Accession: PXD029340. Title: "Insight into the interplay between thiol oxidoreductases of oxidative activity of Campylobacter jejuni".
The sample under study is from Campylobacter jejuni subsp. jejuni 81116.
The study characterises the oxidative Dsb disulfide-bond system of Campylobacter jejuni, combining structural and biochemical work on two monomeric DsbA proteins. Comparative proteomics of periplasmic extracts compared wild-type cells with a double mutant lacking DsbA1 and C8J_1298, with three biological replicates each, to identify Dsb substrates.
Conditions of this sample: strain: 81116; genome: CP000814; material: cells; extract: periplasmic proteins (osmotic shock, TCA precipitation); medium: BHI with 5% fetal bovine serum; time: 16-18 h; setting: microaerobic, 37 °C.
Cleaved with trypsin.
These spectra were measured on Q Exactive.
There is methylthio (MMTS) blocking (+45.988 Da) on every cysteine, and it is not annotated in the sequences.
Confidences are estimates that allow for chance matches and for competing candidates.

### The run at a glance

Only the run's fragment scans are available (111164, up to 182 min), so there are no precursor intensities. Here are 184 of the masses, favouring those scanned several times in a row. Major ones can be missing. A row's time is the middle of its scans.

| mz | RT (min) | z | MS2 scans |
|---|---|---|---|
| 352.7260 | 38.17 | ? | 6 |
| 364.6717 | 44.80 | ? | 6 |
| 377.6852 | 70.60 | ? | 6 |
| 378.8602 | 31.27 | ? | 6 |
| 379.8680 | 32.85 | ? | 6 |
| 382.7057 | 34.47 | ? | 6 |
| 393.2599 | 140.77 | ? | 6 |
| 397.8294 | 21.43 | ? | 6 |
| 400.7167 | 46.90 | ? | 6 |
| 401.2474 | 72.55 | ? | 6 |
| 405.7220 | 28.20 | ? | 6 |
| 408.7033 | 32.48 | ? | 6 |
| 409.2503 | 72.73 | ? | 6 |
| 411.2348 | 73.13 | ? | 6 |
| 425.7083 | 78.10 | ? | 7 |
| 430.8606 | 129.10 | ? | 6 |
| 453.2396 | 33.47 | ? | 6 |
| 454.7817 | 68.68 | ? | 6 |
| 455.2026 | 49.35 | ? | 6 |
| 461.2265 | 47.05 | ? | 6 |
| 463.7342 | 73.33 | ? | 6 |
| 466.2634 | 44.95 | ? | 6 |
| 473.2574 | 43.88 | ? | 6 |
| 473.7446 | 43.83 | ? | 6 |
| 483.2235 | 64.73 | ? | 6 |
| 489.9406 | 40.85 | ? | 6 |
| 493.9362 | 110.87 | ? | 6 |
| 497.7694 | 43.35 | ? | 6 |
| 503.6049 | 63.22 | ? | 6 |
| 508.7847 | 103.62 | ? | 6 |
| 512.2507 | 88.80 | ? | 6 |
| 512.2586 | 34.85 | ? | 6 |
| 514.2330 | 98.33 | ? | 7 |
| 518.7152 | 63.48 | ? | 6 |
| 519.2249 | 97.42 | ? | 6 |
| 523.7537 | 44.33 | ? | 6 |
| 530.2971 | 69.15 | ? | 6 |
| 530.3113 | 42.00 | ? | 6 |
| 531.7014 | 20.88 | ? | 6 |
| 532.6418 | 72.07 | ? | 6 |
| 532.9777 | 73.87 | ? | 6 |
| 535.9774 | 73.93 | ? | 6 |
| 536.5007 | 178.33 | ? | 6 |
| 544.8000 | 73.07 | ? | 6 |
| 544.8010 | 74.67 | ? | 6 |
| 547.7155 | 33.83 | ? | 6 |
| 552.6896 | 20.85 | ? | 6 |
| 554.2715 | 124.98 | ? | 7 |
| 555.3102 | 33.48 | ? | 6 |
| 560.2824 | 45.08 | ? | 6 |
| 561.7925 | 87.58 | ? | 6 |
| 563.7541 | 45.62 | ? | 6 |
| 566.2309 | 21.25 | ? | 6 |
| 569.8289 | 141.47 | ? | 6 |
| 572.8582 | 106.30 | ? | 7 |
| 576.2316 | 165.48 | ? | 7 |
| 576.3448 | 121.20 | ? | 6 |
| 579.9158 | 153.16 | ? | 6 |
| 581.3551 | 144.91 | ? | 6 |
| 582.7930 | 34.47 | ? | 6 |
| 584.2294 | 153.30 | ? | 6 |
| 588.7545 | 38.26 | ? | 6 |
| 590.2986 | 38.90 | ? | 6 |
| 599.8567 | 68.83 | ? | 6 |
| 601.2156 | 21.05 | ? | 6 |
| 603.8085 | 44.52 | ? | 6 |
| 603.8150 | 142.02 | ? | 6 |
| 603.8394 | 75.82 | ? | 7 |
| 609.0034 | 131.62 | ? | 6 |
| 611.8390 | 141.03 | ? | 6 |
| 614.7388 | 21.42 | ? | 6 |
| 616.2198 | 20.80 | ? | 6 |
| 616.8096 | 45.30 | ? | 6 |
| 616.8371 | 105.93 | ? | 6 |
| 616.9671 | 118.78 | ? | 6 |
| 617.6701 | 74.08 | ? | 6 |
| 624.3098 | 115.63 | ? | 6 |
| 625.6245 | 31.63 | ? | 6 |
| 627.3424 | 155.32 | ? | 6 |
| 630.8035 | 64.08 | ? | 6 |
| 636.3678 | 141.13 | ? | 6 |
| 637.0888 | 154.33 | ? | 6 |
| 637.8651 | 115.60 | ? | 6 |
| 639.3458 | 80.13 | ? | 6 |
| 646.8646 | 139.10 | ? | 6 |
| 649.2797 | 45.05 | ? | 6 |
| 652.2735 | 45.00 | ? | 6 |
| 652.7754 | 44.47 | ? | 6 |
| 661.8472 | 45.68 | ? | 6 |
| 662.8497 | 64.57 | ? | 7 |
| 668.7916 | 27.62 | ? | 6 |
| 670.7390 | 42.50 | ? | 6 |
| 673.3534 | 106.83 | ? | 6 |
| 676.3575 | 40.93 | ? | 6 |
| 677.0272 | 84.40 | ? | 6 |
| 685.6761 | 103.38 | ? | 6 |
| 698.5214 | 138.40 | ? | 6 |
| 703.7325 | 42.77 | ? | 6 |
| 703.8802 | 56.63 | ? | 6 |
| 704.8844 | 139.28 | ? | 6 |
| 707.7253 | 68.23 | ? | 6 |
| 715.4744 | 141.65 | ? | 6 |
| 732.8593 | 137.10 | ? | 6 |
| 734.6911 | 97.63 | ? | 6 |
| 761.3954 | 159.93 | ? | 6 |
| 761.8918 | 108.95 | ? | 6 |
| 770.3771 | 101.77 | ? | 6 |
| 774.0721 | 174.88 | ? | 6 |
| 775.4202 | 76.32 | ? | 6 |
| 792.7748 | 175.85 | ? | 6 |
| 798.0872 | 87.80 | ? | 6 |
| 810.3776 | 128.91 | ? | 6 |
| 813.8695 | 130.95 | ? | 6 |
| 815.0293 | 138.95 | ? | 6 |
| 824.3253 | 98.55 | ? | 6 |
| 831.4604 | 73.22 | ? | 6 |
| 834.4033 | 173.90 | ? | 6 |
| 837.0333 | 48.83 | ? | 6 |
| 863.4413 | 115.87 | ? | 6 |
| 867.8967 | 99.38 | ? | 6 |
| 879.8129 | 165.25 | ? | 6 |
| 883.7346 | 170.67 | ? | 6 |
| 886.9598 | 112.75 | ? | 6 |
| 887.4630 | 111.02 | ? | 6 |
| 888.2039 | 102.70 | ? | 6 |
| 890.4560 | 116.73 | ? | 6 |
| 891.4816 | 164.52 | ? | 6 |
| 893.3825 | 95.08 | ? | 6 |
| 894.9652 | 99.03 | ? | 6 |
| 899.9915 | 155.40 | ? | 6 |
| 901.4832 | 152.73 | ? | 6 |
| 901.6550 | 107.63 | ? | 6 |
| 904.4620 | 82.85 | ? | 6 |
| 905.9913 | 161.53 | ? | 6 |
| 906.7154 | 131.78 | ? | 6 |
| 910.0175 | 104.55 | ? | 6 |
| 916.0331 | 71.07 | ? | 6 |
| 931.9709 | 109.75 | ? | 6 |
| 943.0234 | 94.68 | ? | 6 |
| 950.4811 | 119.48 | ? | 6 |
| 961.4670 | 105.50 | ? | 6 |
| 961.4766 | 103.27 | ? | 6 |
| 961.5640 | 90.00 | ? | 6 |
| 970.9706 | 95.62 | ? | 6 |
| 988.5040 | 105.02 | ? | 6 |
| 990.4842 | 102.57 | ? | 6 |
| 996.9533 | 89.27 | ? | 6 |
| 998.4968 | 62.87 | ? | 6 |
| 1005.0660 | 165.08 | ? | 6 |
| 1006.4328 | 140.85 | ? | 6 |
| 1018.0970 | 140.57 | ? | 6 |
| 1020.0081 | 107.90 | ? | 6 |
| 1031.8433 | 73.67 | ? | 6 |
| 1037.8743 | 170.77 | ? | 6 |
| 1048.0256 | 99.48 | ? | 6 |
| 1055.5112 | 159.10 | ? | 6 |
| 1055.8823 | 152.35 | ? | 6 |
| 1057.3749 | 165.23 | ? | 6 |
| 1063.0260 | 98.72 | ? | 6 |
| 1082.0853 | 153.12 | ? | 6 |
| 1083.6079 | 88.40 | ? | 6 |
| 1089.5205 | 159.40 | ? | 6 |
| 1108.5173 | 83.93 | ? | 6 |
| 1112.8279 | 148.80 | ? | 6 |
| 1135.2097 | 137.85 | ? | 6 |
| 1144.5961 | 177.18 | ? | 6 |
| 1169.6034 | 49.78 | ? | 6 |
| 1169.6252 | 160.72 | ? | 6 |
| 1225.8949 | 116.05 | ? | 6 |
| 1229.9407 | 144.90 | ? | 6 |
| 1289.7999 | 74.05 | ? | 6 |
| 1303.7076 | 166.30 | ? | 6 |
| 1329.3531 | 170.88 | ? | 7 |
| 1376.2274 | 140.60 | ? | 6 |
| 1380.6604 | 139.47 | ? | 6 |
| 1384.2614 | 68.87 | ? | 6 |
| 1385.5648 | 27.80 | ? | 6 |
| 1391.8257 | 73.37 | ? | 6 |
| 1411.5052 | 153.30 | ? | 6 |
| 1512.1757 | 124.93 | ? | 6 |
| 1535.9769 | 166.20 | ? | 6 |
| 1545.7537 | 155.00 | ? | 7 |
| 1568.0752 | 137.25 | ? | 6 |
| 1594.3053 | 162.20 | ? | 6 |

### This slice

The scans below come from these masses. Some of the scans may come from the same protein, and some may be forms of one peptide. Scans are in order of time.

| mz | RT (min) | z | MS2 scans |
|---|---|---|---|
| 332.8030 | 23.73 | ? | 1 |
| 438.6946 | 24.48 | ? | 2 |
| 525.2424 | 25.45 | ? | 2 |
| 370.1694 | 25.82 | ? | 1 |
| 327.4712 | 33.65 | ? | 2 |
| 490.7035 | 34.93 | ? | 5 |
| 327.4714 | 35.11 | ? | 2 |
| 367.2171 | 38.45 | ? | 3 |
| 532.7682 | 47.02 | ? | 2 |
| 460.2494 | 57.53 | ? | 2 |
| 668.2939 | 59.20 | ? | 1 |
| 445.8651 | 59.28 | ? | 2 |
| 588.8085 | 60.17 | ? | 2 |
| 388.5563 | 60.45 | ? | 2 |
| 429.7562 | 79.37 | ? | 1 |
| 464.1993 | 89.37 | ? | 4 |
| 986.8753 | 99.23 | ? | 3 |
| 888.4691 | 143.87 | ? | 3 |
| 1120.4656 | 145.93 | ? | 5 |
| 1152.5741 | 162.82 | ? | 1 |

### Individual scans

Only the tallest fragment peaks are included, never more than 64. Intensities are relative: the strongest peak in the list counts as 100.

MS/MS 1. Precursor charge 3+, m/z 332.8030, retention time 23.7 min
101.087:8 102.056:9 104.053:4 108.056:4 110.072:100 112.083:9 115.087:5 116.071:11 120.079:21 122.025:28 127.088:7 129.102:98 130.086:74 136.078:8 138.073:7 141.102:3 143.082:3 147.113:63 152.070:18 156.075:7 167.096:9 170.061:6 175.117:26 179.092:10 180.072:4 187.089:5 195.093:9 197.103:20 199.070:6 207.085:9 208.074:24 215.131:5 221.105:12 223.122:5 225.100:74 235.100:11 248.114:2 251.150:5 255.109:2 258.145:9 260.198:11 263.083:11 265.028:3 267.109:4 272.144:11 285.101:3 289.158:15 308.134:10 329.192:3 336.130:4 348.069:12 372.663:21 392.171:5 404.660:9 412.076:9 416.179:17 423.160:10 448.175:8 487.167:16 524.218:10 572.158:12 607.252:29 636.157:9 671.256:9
Peptide: TSHM(ox)DCIK
Probability: 99%
Other contenders: -
Protein: Serotransferrin (TF, Q29443, Bos taurus), a common contaminant
What each peak is: 104.053 is M immonium, 110.072 is H immonium, 129.102 is y1-H2O, 130.086 is y1-NH3, 147.113 is y1, 260.198 is y2, 308.134 is b3-H2O, 336.130 is y5++, 372.663 is y6-CH4SO++, 392.171 is y3-NH3, 404.660 is y6++, 416.179 is y7-CH4SO++, 448.175 is y7++, 524.218 is y4, 607.252 is y5-CH4SO, 671.256 is y5

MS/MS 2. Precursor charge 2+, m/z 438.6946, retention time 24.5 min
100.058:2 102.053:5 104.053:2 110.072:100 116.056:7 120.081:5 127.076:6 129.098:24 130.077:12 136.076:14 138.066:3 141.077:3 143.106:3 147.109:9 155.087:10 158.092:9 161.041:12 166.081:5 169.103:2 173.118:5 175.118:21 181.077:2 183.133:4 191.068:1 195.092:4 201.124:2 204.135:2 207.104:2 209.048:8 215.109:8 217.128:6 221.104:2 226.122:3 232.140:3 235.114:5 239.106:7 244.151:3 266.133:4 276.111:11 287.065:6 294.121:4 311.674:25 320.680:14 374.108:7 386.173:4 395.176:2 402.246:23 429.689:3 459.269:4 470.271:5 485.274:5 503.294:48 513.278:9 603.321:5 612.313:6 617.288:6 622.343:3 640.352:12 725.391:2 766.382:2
Peptide: SCHTGLGR
Probability: 99%
Other contenders: -
Protein: Serotransferrin (TF, Q29443, Bos taurus), a common contaminant
What each peak is: 110.072 is H immonium, 158.092 is y1-NH3, 175.118 is y1, 232.140 is y2, 287.065 is int CH, 311.674 is y6-H2O++, 320.680 is y6++, 386.173 is y7-H2O++, 395.176 is y7++, 402.246 is y4, 429.689 is prec-H2O++, 503.294 is y5, 622.343 is y6-H2O, 640.352 is y6

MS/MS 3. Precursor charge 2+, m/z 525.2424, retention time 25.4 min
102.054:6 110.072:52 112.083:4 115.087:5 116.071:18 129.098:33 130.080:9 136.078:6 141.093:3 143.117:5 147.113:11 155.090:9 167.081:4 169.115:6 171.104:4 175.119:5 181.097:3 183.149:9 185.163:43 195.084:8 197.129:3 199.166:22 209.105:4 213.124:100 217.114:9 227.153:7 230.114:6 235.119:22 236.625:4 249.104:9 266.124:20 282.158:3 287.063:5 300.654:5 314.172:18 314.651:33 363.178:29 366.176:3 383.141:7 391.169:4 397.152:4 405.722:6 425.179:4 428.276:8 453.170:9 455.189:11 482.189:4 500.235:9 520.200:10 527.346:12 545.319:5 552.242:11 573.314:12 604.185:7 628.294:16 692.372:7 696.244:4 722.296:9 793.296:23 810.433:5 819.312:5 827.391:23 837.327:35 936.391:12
Peptide: IVDTTHCSK
Probability: 90%
Other contenders: -
Protein: Glutamine synthetase (glnA, A0A5T1D121)
What each peak is: 110.072 is H immonium, 147.113 is y1, 185.163 is a2, 383.141 is y3, 455.189 is int DTTH, 520.200 is y4, 722.296 is y6, 819.312 is y7-H2O, 837.327 is y7, 936.391 is y8

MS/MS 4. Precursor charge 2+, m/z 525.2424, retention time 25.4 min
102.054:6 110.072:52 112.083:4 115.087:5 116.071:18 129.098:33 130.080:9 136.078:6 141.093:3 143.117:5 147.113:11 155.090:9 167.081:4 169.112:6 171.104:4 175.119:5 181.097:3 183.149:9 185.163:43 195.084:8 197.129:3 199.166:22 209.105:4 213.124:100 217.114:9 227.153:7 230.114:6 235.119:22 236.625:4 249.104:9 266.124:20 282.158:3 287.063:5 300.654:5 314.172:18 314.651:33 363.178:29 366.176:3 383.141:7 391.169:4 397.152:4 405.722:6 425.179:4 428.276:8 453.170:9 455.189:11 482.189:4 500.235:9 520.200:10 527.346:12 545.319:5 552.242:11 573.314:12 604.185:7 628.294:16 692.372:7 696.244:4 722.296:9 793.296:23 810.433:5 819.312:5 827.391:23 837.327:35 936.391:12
The same precursor as scan 3 and at about the same time. Recurring here: that scan's y1, y3, y4, y6, y7 and y8.
Peptide: IVDTTHCSK
Probability: 90%
Other contenders: -
Protein: Glutamine synthetase (glnA, A0A5T1D121)
What each peak is: 110.072 is H immonium, 147.113 is y1, 185.163 is a2, 383.141 is y3, 455.189 is int DTTH, 520.200 is y4, 722.296 is y6, 819.312 is y7-H2O, 837.327 is y7, 936.391 is y8

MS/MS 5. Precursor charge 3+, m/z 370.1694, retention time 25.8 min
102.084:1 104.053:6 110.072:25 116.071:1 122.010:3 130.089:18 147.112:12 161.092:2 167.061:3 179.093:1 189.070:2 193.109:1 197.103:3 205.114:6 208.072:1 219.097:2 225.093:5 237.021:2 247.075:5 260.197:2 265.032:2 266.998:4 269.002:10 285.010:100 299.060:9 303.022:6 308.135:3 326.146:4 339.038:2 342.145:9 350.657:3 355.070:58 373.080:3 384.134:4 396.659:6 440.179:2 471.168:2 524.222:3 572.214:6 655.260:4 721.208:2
Compared with scan 1, this peptide measures about 112.10 Da heavier. Recurring here: scan 1's y1, y2 and y4.
Peptide: KTSHMDCIK
Probability: 99%
Other contenders: -
Protein: Serotransferrin (TF, Q29443, Bos taurus), a common contaminant
What each peak is: 104.053 is M immonium, 110.072 is H immonium, 130.089 is y1-NH3, 147.112 is y1, 260.197 is y2, 308.135 is int TSH-H2O, 326.146 is int TSH, 342.145 is b6-NH3++, 350.657 is b6++, 384.134 is int HMD, 396.659 is y6++, 440.179 is y7++, 471.168 is int SHMD, 524.222 is y4, 655.260 is y5

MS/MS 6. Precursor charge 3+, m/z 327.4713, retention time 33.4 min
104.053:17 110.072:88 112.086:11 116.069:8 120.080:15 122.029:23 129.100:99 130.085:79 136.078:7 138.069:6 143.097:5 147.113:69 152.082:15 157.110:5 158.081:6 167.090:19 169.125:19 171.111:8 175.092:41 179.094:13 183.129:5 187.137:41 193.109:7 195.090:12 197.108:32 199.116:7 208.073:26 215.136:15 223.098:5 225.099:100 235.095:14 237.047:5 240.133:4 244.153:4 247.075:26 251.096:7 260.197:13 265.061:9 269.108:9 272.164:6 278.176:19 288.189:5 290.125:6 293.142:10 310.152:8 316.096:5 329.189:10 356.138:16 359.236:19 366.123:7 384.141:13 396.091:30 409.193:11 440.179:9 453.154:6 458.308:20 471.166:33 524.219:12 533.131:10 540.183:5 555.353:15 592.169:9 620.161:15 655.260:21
Compared with scan 1, this peptide measures about 16.00 Da lighter. Recurring here: scan 1's y1, y2 and y4. Shifted by that mass, divided by the ion's charge: that scan's y5 to 655.260, y7++ to 440.179.
Peptide: TSHMDCIK
Probability: 99%
Other contenders: -
Protein: Serotransferrin (TF, Q29443, Bos taurus), a common contaminant
What each peak is: 104.053 is M immonium, 110.072 is H immonium, 129.100 is y1-H2O, 130.085 is y1-NH3, 147.113 is y1, 260.197 is y2, 356.138 is int SHM, 409.193 is y3, 440.179 is y7++, 471.166 is int SHMD, 524.219 is y4, 533.131 is int HMDC, 655.260 is y5

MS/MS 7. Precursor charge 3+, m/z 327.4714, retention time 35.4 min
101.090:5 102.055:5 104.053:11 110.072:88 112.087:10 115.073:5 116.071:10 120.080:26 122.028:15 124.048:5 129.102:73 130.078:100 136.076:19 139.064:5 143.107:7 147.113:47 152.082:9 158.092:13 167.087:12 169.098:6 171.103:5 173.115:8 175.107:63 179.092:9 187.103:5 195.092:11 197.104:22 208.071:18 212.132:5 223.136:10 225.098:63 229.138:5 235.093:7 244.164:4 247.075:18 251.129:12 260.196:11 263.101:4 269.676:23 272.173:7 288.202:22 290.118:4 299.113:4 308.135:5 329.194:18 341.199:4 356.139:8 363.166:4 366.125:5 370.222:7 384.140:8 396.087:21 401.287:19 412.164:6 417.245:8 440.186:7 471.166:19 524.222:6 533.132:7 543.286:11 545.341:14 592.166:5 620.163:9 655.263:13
Same precursor as scan 6, but 2 min later. Shared peaks include that scan's y1, y2, y4, y5 and y7++.
Peptide: TSHMDCIK
Probability: 99%
Other contenders: -
Protein: Serotransferrin (TF, Q29443, Bos taurus), a common contaminant
What each peak is: 104.053 is M immonium, 110.072 is H immonium, 129.102 is y1-H2O, 147.113 is y1, 260.196 is y2, 308.135 is b3-H2O, 440.186 is y7++, 524.222 is y4, 655.263 is y5

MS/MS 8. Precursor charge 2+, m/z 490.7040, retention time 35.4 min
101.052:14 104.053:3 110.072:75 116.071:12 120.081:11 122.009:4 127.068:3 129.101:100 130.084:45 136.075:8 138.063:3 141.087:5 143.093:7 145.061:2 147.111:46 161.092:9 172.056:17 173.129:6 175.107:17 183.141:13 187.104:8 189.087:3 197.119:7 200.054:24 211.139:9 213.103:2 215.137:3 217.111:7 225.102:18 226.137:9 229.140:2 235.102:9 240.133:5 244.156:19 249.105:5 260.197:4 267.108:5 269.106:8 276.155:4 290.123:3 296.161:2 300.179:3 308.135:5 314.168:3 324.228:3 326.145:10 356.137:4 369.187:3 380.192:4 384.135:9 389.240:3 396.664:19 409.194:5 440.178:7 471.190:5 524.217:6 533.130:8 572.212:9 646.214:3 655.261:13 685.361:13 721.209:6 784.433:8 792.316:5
The same neutral mass as scan 7, at another charge and at about the same time. The peaks in common include that scan's y1, y2, y4, y5 and y7++.
Peptide: TSHMDCIK
Probability: 99%
Other contenders: -
Protein: Serotransferrin (TF, Q29443, Bos taurus), a common contaminant
What each peak is: 104.053 is M immonium, 110.072 is H immonium, 129.101 is y1-H2O, 130.084 is y1-NH3, 147.111 is y1, 161.092 is a2, 189.087 is b2, 260.197 is y2, 308.135 is b3-H2O, 326.145 is b3, 356.137 is int SHM, 384.135 is int HMD, 396.664 is y6++, 409.194 is y3, 440.178 is y7++, 524.217 is y4, 533.130 is int HMDC, 572.212 is b5, 655.261 is y5, 721.209 is b6, 792.316 is y6

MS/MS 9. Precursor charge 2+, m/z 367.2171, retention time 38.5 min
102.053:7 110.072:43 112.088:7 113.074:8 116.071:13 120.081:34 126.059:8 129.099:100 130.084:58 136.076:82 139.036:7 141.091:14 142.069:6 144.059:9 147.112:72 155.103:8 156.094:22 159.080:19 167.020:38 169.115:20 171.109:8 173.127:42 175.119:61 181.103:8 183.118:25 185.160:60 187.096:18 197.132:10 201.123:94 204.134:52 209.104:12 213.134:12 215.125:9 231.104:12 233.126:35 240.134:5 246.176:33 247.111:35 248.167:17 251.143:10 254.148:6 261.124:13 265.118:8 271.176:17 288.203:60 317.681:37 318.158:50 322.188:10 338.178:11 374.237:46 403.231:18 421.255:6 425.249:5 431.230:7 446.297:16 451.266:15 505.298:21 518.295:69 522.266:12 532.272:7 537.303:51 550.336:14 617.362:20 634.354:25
Peptide: VPYGIGK
Probability: 75%
Other contenders: other (confidence 25%)
Protein: Glutamine synthetase (glnA, A0A5T1D121), if the peptide is right
What each peak is: 130.084 is y1-NH3, 136.076 is Y immonium, 147.112 is y1, 197.132 is b2, 204.134 is y2, 317.681 is y6++, 374.237 is y4, 431.230 is int PYGI, 537.303 is y5, 634.354 is y6

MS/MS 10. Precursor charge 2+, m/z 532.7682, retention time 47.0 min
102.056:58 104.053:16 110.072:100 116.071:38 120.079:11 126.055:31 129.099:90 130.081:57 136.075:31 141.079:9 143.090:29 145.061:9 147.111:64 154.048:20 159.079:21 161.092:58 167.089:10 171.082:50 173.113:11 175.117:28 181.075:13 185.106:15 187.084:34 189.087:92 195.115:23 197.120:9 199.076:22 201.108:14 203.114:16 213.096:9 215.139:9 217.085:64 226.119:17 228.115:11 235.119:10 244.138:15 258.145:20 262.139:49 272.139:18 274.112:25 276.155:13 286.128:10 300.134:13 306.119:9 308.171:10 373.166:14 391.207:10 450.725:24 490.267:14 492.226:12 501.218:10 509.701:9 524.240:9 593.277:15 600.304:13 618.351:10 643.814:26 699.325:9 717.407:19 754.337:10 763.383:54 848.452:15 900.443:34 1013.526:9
Peptide: SEMVQTLEK
Probability: 99%
Other contenders: -
Protein: Glutamine synthetase (glnA, A0A5T1D121)
What each peak is: 102.056 is E immonium, 104.053 is M immonium, 147.111 is y1, 189.087 is a2, 217.085 is b2, 258.145 is y2-H2O, 276.155 is y2, 618.351 is y5, 717.407 is y6, 848.452 is y7

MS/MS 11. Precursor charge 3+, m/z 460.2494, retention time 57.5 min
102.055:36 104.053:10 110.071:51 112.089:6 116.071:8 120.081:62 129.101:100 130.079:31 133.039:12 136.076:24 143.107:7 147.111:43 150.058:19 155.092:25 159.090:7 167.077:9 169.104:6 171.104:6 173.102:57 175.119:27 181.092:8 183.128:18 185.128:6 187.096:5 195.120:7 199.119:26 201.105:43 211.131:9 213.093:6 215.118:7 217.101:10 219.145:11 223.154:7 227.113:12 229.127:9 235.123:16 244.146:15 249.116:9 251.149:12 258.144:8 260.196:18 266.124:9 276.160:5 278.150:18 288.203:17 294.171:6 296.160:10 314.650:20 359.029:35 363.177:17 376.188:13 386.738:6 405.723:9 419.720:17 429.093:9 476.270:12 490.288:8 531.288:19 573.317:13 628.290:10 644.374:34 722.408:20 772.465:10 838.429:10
Peptide: KDTDFKLNELR
Probability: 75%
Other contenders: other (confidence 25%)
Protein: Serotransferrin (TF, Q29443, Bos taurus), a common contaminant, if the peptide is right
What each peak is: 102.055 is E immonium, 120.081 is F immonium, 175.119 is y1, 288.203 is y2, 386.738 is y6++, 531.288 is y4, 644.374 is y5, 772.465 is y6

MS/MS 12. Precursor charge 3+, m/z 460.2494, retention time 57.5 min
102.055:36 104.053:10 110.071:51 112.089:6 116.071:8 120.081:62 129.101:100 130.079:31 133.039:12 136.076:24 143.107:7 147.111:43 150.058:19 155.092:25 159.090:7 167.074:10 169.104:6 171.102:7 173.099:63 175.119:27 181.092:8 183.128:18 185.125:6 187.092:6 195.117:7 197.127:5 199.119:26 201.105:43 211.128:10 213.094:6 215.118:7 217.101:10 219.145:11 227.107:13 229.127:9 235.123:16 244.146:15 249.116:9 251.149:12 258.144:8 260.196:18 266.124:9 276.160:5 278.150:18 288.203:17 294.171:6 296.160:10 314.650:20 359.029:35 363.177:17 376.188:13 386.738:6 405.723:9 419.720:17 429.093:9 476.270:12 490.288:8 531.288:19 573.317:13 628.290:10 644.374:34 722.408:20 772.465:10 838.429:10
Peptide: KDTDFKLNELR
Probability: 75%
Other contenders: other (confidence 25%)
Protein: Serotransferrin (TF, Q29443, Bos taurus), a common contaminant, if the peptide is right
What each peak is: 102.055 is E immonium, 120.081 is F immonium, 175.119 is y1, 288.203 is y2, 386.738 is y6++, 531.288 is y4, 644.374 is y5, 772.465 is y6

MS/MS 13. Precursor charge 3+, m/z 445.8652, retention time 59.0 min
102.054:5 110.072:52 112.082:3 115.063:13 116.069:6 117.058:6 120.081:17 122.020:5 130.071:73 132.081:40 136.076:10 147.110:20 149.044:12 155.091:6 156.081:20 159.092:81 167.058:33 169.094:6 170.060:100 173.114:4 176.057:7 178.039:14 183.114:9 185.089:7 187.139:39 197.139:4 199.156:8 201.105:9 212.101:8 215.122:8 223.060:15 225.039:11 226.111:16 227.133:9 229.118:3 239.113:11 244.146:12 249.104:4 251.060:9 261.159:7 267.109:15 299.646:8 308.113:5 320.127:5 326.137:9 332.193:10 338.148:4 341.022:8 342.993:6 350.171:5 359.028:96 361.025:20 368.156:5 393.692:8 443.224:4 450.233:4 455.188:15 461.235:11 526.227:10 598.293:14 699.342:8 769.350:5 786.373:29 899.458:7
Peptide: WCTISTHEANK
Probability: 99%
Other contenders: -
Protein: Serotransferrin (TF, Q29443, Bos taurus), a common contaminant
What each peak is: 102.054 is E immonium, 110.072 is H immonium, 159.092 is W immonium, 261.159 is y2, 332.193 is y3, 338.148 is int HEA, 350.171 is y6++, 368.156 is int THE, 393.692 is y7++, 443.224 is y4-H2O, 450.233 is y8++, 455.188 is int STHE, 461.235 is y4, 598.293 is y5, 699.342 is y6, 769.350 is y7-NH3, 786.373 is y7, 899.458 is y8

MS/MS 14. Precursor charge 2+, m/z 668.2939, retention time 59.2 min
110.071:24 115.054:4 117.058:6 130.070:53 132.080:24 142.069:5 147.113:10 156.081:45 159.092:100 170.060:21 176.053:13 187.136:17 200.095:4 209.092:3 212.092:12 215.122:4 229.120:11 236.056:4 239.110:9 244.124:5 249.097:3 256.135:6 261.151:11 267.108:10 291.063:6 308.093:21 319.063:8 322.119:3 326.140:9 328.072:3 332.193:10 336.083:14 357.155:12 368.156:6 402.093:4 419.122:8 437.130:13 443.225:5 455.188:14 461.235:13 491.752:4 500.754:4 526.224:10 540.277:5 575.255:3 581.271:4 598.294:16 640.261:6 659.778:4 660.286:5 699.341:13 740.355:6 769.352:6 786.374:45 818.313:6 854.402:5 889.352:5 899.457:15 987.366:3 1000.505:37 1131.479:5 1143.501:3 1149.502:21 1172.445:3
The same neutral mass as scan 13, in a different charge state and at about the same time. Shared peaks include that scan's y3, y4, y5, y6, y7 and y8.
Peptide: WCTISTHEANK
Probability: 99%
Other contenders: -
Protein: Serotransferrin (TF, Q29443, Bos taurus), a common contaminant
What each peak is: 110.071 is H immonium, 147.113 is y1, 159.092 is W immonium, 249.097 is int HE-H2O, 267.108 is int HE, 332.193 is y3, 336.083 is b2, 368.156 is int THE, 419.122 is b3-H2O, 437.130 is b3, 443.225 is y4-H2O, 455.188 is int STHE, 461.235 is y4, 491.752 is y9-H2O++, 500.754 is y9++, 575.255 is y10++, 581.271 is y5-NH3, 598.294 is y5, 659.778 is prec-NH3++, 660.286 is prec-NH3++ iso1, 699.341 is y6, 769.352 is y7-NH3, 786.374 is y7, 899.457 is y8, 1000.505 is y9, 1149.502 is y10, 1172.445 is b10-NH3

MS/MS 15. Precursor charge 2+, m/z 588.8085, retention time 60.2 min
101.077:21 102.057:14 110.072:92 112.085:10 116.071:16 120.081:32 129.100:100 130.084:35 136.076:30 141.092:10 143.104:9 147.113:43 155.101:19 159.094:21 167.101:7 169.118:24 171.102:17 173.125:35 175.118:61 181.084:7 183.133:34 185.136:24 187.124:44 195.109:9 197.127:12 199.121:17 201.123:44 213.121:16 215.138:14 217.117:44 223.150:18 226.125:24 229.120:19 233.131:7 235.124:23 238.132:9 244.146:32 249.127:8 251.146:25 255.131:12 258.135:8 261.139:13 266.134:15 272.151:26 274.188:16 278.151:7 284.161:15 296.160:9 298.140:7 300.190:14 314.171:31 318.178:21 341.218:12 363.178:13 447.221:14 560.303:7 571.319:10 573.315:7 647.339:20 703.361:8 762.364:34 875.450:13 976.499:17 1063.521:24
Peptide: ISTLDSIEGNK
Probability: 99%
Other contenders: -
Protein: Ribonucleoside-diphosphate reductase (DQX79_01005, A0A5T0EPS4)
What each peak is: 147.113 is y1, 201.123 is b2, 284.161 is b3-H2O, 318.178 is y3, 447.221 is y4, 560.303 is y5, 647.339 is y6, 762.364 is y7, 875.450 is y8, 976.499 is y9, 1063.521 is y10

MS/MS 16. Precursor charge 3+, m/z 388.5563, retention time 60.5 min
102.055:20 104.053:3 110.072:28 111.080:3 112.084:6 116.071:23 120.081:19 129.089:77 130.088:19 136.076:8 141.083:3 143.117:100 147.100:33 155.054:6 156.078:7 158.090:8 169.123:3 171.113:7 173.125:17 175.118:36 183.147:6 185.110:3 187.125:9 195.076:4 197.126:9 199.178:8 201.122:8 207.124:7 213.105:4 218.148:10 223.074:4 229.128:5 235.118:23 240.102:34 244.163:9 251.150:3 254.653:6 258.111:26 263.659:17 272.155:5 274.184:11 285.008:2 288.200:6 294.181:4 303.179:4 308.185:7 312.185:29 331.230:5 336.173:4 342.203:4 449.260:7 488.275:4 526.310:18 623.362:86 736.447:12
Peptide: GIEQLPHTLR
Probability: 99%
Other contenders: -
Protein: Glutamine synthetase (glnA, A0A5T1D121)
What each peak is: 102.055 is E immonium, 110.072 is H immonium, 143.117 is a2, 158.090 is y1-NH3, 171.113 is b2, 175.118 is y1, 207.124 is int PH-CO, 235.118 is int PH, 254.653 is y4-H2O++, 263.659 is y4++, 288.200 is y2, 303.179 is y5-H2O++, 312.185 is y5++, 488.275 is y8-H2O++, 526.310 is y4, 623.362 is y5, 736.447 is y6

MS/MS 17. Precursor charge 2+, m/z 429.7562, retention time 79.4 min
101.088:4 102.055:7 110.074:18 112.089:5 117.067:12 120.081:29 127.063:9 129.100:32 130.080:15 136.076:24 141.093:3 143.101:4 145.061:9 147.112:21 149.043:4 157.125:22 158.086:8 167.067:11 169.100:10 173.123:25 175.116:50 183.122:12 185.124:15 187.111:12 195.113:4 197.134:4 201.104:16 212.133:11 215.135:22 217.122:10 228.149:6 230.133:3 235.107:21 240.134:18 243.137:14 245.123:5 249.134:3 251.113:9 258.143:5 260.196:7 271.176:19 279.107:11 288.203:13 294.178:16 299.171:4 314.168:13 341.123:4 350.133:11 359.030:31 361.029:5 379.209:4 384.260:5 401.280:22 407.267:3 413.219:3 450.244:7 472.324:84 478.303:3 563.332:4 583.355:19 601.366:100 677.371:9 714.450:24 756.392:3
Peptide: GSLEALIR
Probability: 99%
Other contenders: -
Protein: Glutamine synthetase (glnA, A0A5T1D121)
What each peak is: 102.055 is E immonium, 117.067 is a2, 145.061 is b2, 175.116 is y1, 228.149 is y4-NH3++, 240.134 is b3-H2O, 258.143 is b3, 271.176 is y2-NH3, 288.203 is y2, 384.260 is y3-NH3, 472.324 is y4, 583.355 is y5-H2O, 601.366 is y5, 714.450 is y6

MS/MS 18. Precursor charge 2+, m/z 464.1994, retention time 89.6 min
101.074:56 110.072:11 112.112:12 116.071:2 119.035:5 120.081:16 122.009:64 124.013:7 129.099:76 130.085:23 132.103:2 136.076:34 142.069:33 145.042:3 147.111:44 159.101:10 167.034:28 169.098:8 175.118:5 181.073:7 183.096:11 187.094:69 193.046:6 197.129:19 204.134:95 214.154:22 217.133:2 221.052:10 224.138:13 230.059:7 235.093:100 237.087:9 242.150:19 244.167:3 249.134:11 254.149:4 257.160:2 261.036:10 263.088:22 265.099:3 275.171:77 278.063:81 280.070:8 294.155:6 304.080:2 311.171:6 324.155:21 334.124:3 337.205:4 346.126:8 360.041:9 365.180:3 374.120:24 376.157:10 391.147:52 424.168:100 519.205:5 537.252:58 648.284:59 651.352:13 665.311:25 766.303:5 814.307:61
Peptide: LCQLCAGK
Probability: 99%
Other contenders: -
Protein: Serotransferrin (TF, Q29443, Bos taurus), a common contaminant
What each peak is: 130.085 is y1-NH3, 147.111 is y1, 204.134 is y2, 214.154 is int QL-CO, 235.093 is a2, 242.150 is int QL, 257.160 is y3-H2O, 263.088 is b2, 275.171 is y3, 278.063 is int CQ, 334.124 is int LCA, 374.120 is b3-NH3, 391.147 is b3, 424.168 is y4, 537.252 is y5, 648.284 is y6-NH3, 665.311 is y6, 814.307 is y7

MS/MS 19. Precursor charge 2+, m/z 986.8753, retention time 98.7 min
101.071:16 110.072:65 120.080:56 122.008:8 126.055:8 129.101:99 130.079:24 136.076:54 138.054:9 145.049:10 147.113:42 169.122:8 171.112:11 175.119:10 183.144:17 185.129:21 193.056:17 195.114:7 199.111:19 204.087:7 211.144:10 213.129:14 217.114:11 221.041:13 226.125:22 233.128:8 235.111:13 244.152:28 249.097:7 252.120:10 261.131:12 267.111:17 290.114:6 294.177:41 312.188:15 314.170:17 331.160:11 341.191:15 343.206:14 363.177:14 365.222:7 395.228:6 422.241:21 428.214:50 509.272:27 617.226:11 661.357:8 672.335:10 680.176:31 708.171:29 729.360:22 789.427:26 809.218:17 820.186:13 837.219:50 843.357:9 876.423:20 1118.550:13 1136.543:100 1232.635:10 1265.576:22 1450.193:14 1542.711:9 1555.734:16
Peptide: CACSNHEPYFGYSGAFK
Probability: 99%
Other contenders: -
Protein: Serotransferrin (TF, Q29443, Bos taurus), a common contaminant
What each peak is: 110.072 is H immonium, 120.080 is F immonium, 122.008 is a1, 129.101 is y1-H2O, 136.076 is Y immonium, 147.113 is y1, 221.041 is b2, 249.097 is int HE-H2O, 267.111 is int HE, 294.177 is y2, 365.222 is y3, 422.241 is y4, 509.272 is y5, 672.335 is y6, 680.176 is a6, 708.171 is b6, 729.360 is y7, 809.218 is a7, 820.186 is b7-NH3, 837.219 is b7, 876.423 is y8, 1136.543 is y10, 1265.576 is y11

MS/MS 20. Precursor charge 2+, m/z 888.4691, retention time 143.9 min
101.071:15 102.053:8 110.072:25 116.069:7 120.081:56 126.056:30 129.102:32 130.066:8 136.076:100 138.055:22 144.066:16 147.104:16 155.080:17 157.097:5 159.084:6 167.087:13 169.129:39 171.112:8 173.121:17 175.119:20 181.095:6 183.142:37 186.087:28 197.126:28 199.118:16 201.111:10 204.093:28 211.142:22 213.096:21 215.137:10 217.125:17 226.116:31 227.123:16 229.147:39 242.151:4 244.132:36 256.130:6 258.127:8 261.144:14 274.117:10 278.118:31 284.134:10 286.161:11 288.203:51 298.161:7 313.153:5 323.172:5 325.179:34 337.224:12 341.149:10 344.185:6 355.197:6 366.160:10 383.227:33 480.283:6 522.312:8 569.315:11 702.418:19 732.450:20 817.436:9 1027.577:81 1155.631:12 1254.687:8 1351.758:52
Peptide: GGYFPVQPIDSLVDIR
Probability: 99%
Other contenders: -
Protein: Glutamine synthetase (glnA, A0A5T1D121)
What each peak is: 101.071 is Q immonium, 120.081 is F immonium, 136.076 is Y immonium, 175.119 is y1, 278.118 is b3, 288.203 is y2, 569.315 is y10-H2O++, 702.418 is y6, 817.436 is y7, 1027.577 is y9, 1155.631 is y10, 1254.687 is y11, 1351.758 is y12

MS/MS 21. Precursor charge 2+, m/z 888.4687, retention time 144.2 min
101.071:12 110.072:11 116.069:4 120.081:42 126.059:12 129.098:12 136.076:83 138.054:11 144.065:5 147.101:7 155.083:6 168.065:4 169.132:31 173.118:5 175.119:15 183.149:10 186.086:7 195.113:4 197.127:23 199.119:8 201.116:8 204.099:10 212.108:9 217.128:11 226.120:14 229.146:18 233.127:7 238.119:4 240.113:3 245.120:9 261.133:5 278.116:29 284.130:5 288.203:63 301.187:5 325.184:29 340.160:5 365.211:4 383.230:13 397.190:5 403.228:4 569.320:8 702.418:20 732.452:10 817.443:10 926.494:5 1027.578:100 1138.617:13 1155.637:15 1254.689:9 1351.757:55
Same precursor as scan 20 and at about the same time. The peaks in common include that scan's b3, y1, y2, y6, y7, y9, y10 and y12.
Peptide: GGYFPVQPIDSLVDIR
Probability: 99%
Other contenders: -
Protein: Glutamine synthetase (glnA, A0A5T1D121)
What each peak is: 101.071 is Q immonium, 120.081 is F immonium, 136.076 is Y immonium, 169.132 is int PV-CO, 175.119 is y1, 197.127 is int PV, 226.120 is int QP, 278.116 is b3, 288.203 is y2, 325.184 is int PVQ, 403.228 is y3, 569.320 is y10-H2O++, 702.418 is y6, 817.443 is y7, 1027.578 is y9, 1138.617 is y10-NH3, 1155.637 is y10, 1351.757 is y12

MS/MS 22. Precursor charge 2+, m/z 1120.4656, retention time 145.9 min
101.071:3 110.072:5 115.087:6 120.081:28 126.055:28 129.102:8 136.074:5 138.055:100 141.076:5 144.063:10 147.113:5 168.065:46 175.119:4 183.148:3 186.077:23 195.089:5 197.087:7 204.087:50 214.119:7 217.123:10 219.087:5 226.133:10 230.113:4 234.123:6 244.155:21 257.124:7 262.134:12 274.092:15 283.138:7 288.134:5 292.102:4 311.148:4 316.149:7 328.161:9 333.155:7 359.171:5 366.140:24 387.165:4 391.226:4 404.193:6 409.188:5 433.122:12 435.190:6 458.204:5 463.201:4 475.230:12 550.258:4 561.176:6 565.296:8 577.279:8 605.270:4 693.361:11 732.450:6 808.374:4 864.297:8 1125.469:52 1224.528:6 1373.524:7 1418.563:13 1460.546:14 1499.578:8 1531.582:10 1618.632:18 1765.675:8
Peptide: AAANFFSASCVPCADQSSFPK
Probability: 99%
Other contenders: -
Protein: Serotransferrin (TF, Q29443, Bos taurus), a common contaminant
What each peak is: 101.071 is Q immonium, 115.087 is a2, 120.081 is F immonium, 129.102 is y1-H2O, 147.113 is y1, 214.119 is b3, 257.124 is int AAN, 328.161 is b4, 333.155 is int ANF, 404.193 is int AANF, 409.188 is int NFF, 433.122 is int PCAD, 458.204 is b5-NH3, 475.230 is b5, 561.176 is int PCADQ, 565.296 is y5, 605.270 is b6-NH3, 693.361 is y6, 808.374 is y7, 1125.469 is y10, 1224.528 is y11, 1373.524 is y12, 1460.546 is y13, 1531.582 is y14, 1618.632 is y15, 1765.675 is y16

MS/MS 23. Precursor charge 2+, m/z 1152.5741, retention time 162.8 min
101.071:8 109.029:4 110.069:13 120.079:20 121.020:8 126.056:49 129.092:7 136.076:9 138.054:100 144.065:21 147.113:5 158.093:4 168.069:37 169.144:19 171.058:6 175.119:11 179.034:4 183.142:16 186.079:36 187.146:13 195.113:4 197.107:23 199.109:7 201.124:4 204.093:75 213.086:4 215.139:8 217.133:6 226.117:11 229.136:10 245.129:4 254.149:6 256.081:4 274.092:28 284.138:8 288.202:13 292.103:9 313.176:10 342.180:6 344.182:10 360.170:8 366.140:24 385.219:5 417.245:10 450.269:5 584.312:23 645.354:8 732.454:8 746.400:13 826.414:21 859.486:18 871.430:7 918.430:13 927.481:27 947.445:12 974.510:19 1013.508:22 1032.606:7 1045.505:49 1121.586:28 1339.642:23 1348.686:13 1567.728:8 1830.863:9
Peptide: TIPVGPM(ox)DENLFDLTLDEIR
Probability: 99%
Other contenders: -
Protein: Glutamine synthetase (glnA, A0A5T1D121)
What each peak is: 120.079 is F immonium, 158.093 is y1-NH3, 175.119 is y1, 187.146 is a2, 215.139 is b2, 254.149 is int PVG, 288.202 is y2, 417.245 is y3, 450.269 is b5-H2O, 645.354 is y5, 746.400 is y6, 859.486 is y7, 947.445 is y16++, 974.510 is y8, 1013.508 is y18-CH4SO++, 1045.505 is y18++, 1121.586 is y9

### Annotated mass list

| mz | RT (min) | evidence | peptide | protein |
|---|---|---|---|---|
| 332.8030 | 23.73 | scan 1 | TSHM(ox)DCIK | TF of Bos taurus, a contaminant |
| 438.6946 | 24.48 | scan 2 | SCHTGLGR | TF of Bos taurus, a contaminant |
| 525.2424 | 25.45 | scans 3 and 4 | IVDTTHCSK | glnA |
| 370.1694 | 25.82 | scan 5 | KTSHMDCIK | TF of Bos taurus, a contaminant |
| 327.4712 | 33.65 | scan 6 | TSHMDCIK | TF of Bos taurus, a contaminant |
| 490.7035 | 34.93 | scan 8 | TSHMDCIK | TF of Bos taurus, a contaminant |
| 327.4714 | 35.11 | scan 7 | TSHMDCIK | TF of Bos taurus, a contaminant |
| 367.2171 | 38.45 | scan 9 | VPYGIGK (uncertain) | glnA, if the peptide is right |
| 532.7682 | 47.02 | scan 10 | SEMVQTLEK | glnA |
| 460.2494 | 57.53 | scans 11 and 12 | KDTDFKLNELR (uncertain) | TF of Bos taurus, a contaminant, if the peptide is right |
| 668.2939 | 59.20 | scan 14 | WCTISTHEANK | TF of Bos taurus, a contaminant |
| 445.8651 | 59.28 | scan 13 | WCTISTHEANK | TF of Bos taurus, a contaminant |
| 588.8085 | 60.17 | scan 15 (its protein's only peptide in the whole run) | ISTLDSIEGNK | Ribonucleoside-diphosphate reductase (A0A5T0EPS4) (rests on one peptide) |
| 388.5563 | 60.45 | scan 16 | GIEQLPHTLR | glnA |
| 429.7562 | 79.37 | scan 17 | GSLEALIR | glnA |
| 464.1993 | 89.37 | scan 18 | LCQLCAGK | TF of Bos taurus, a contaminant |
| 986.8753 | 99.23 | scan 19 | CACSNHEPYFGYSGAFK | TF of Bos taurus, a contaminant |
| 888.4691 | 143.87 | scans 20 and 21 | GGYFPVQPIDSLVDIR | glnA |
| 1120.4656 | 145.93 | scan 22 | AAANFFSASCVPCADQSSFPK | TF of Bos taurus, a contaminant |
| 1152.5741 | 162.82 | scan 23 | TIPVGPM(ox)DENLFDLTLDEIR | glnA |

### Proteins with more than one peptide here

- Scans 1, 2, 5, 6, 7, 8, 13, 14, 18, 19 and 22: 7 peptides of Serotransferrin (TF, Q29443, Bos taurus), a common contaminant. These scans cover residues 27-37, 60-68, 135-142, 167-195 and 200-216 of its 704 residues. Scans 11 and 12 may belong here too.
- Scans 3, 4, 10, 16, 17, 20, 21 and 23: 6 peptides of Glutamine synthetase (glnA, A0A5T1D121). These scans cover residues 146-154, 184-208, 393-412 and 415-432 of its 476 residues. Scan 9 may belong here too.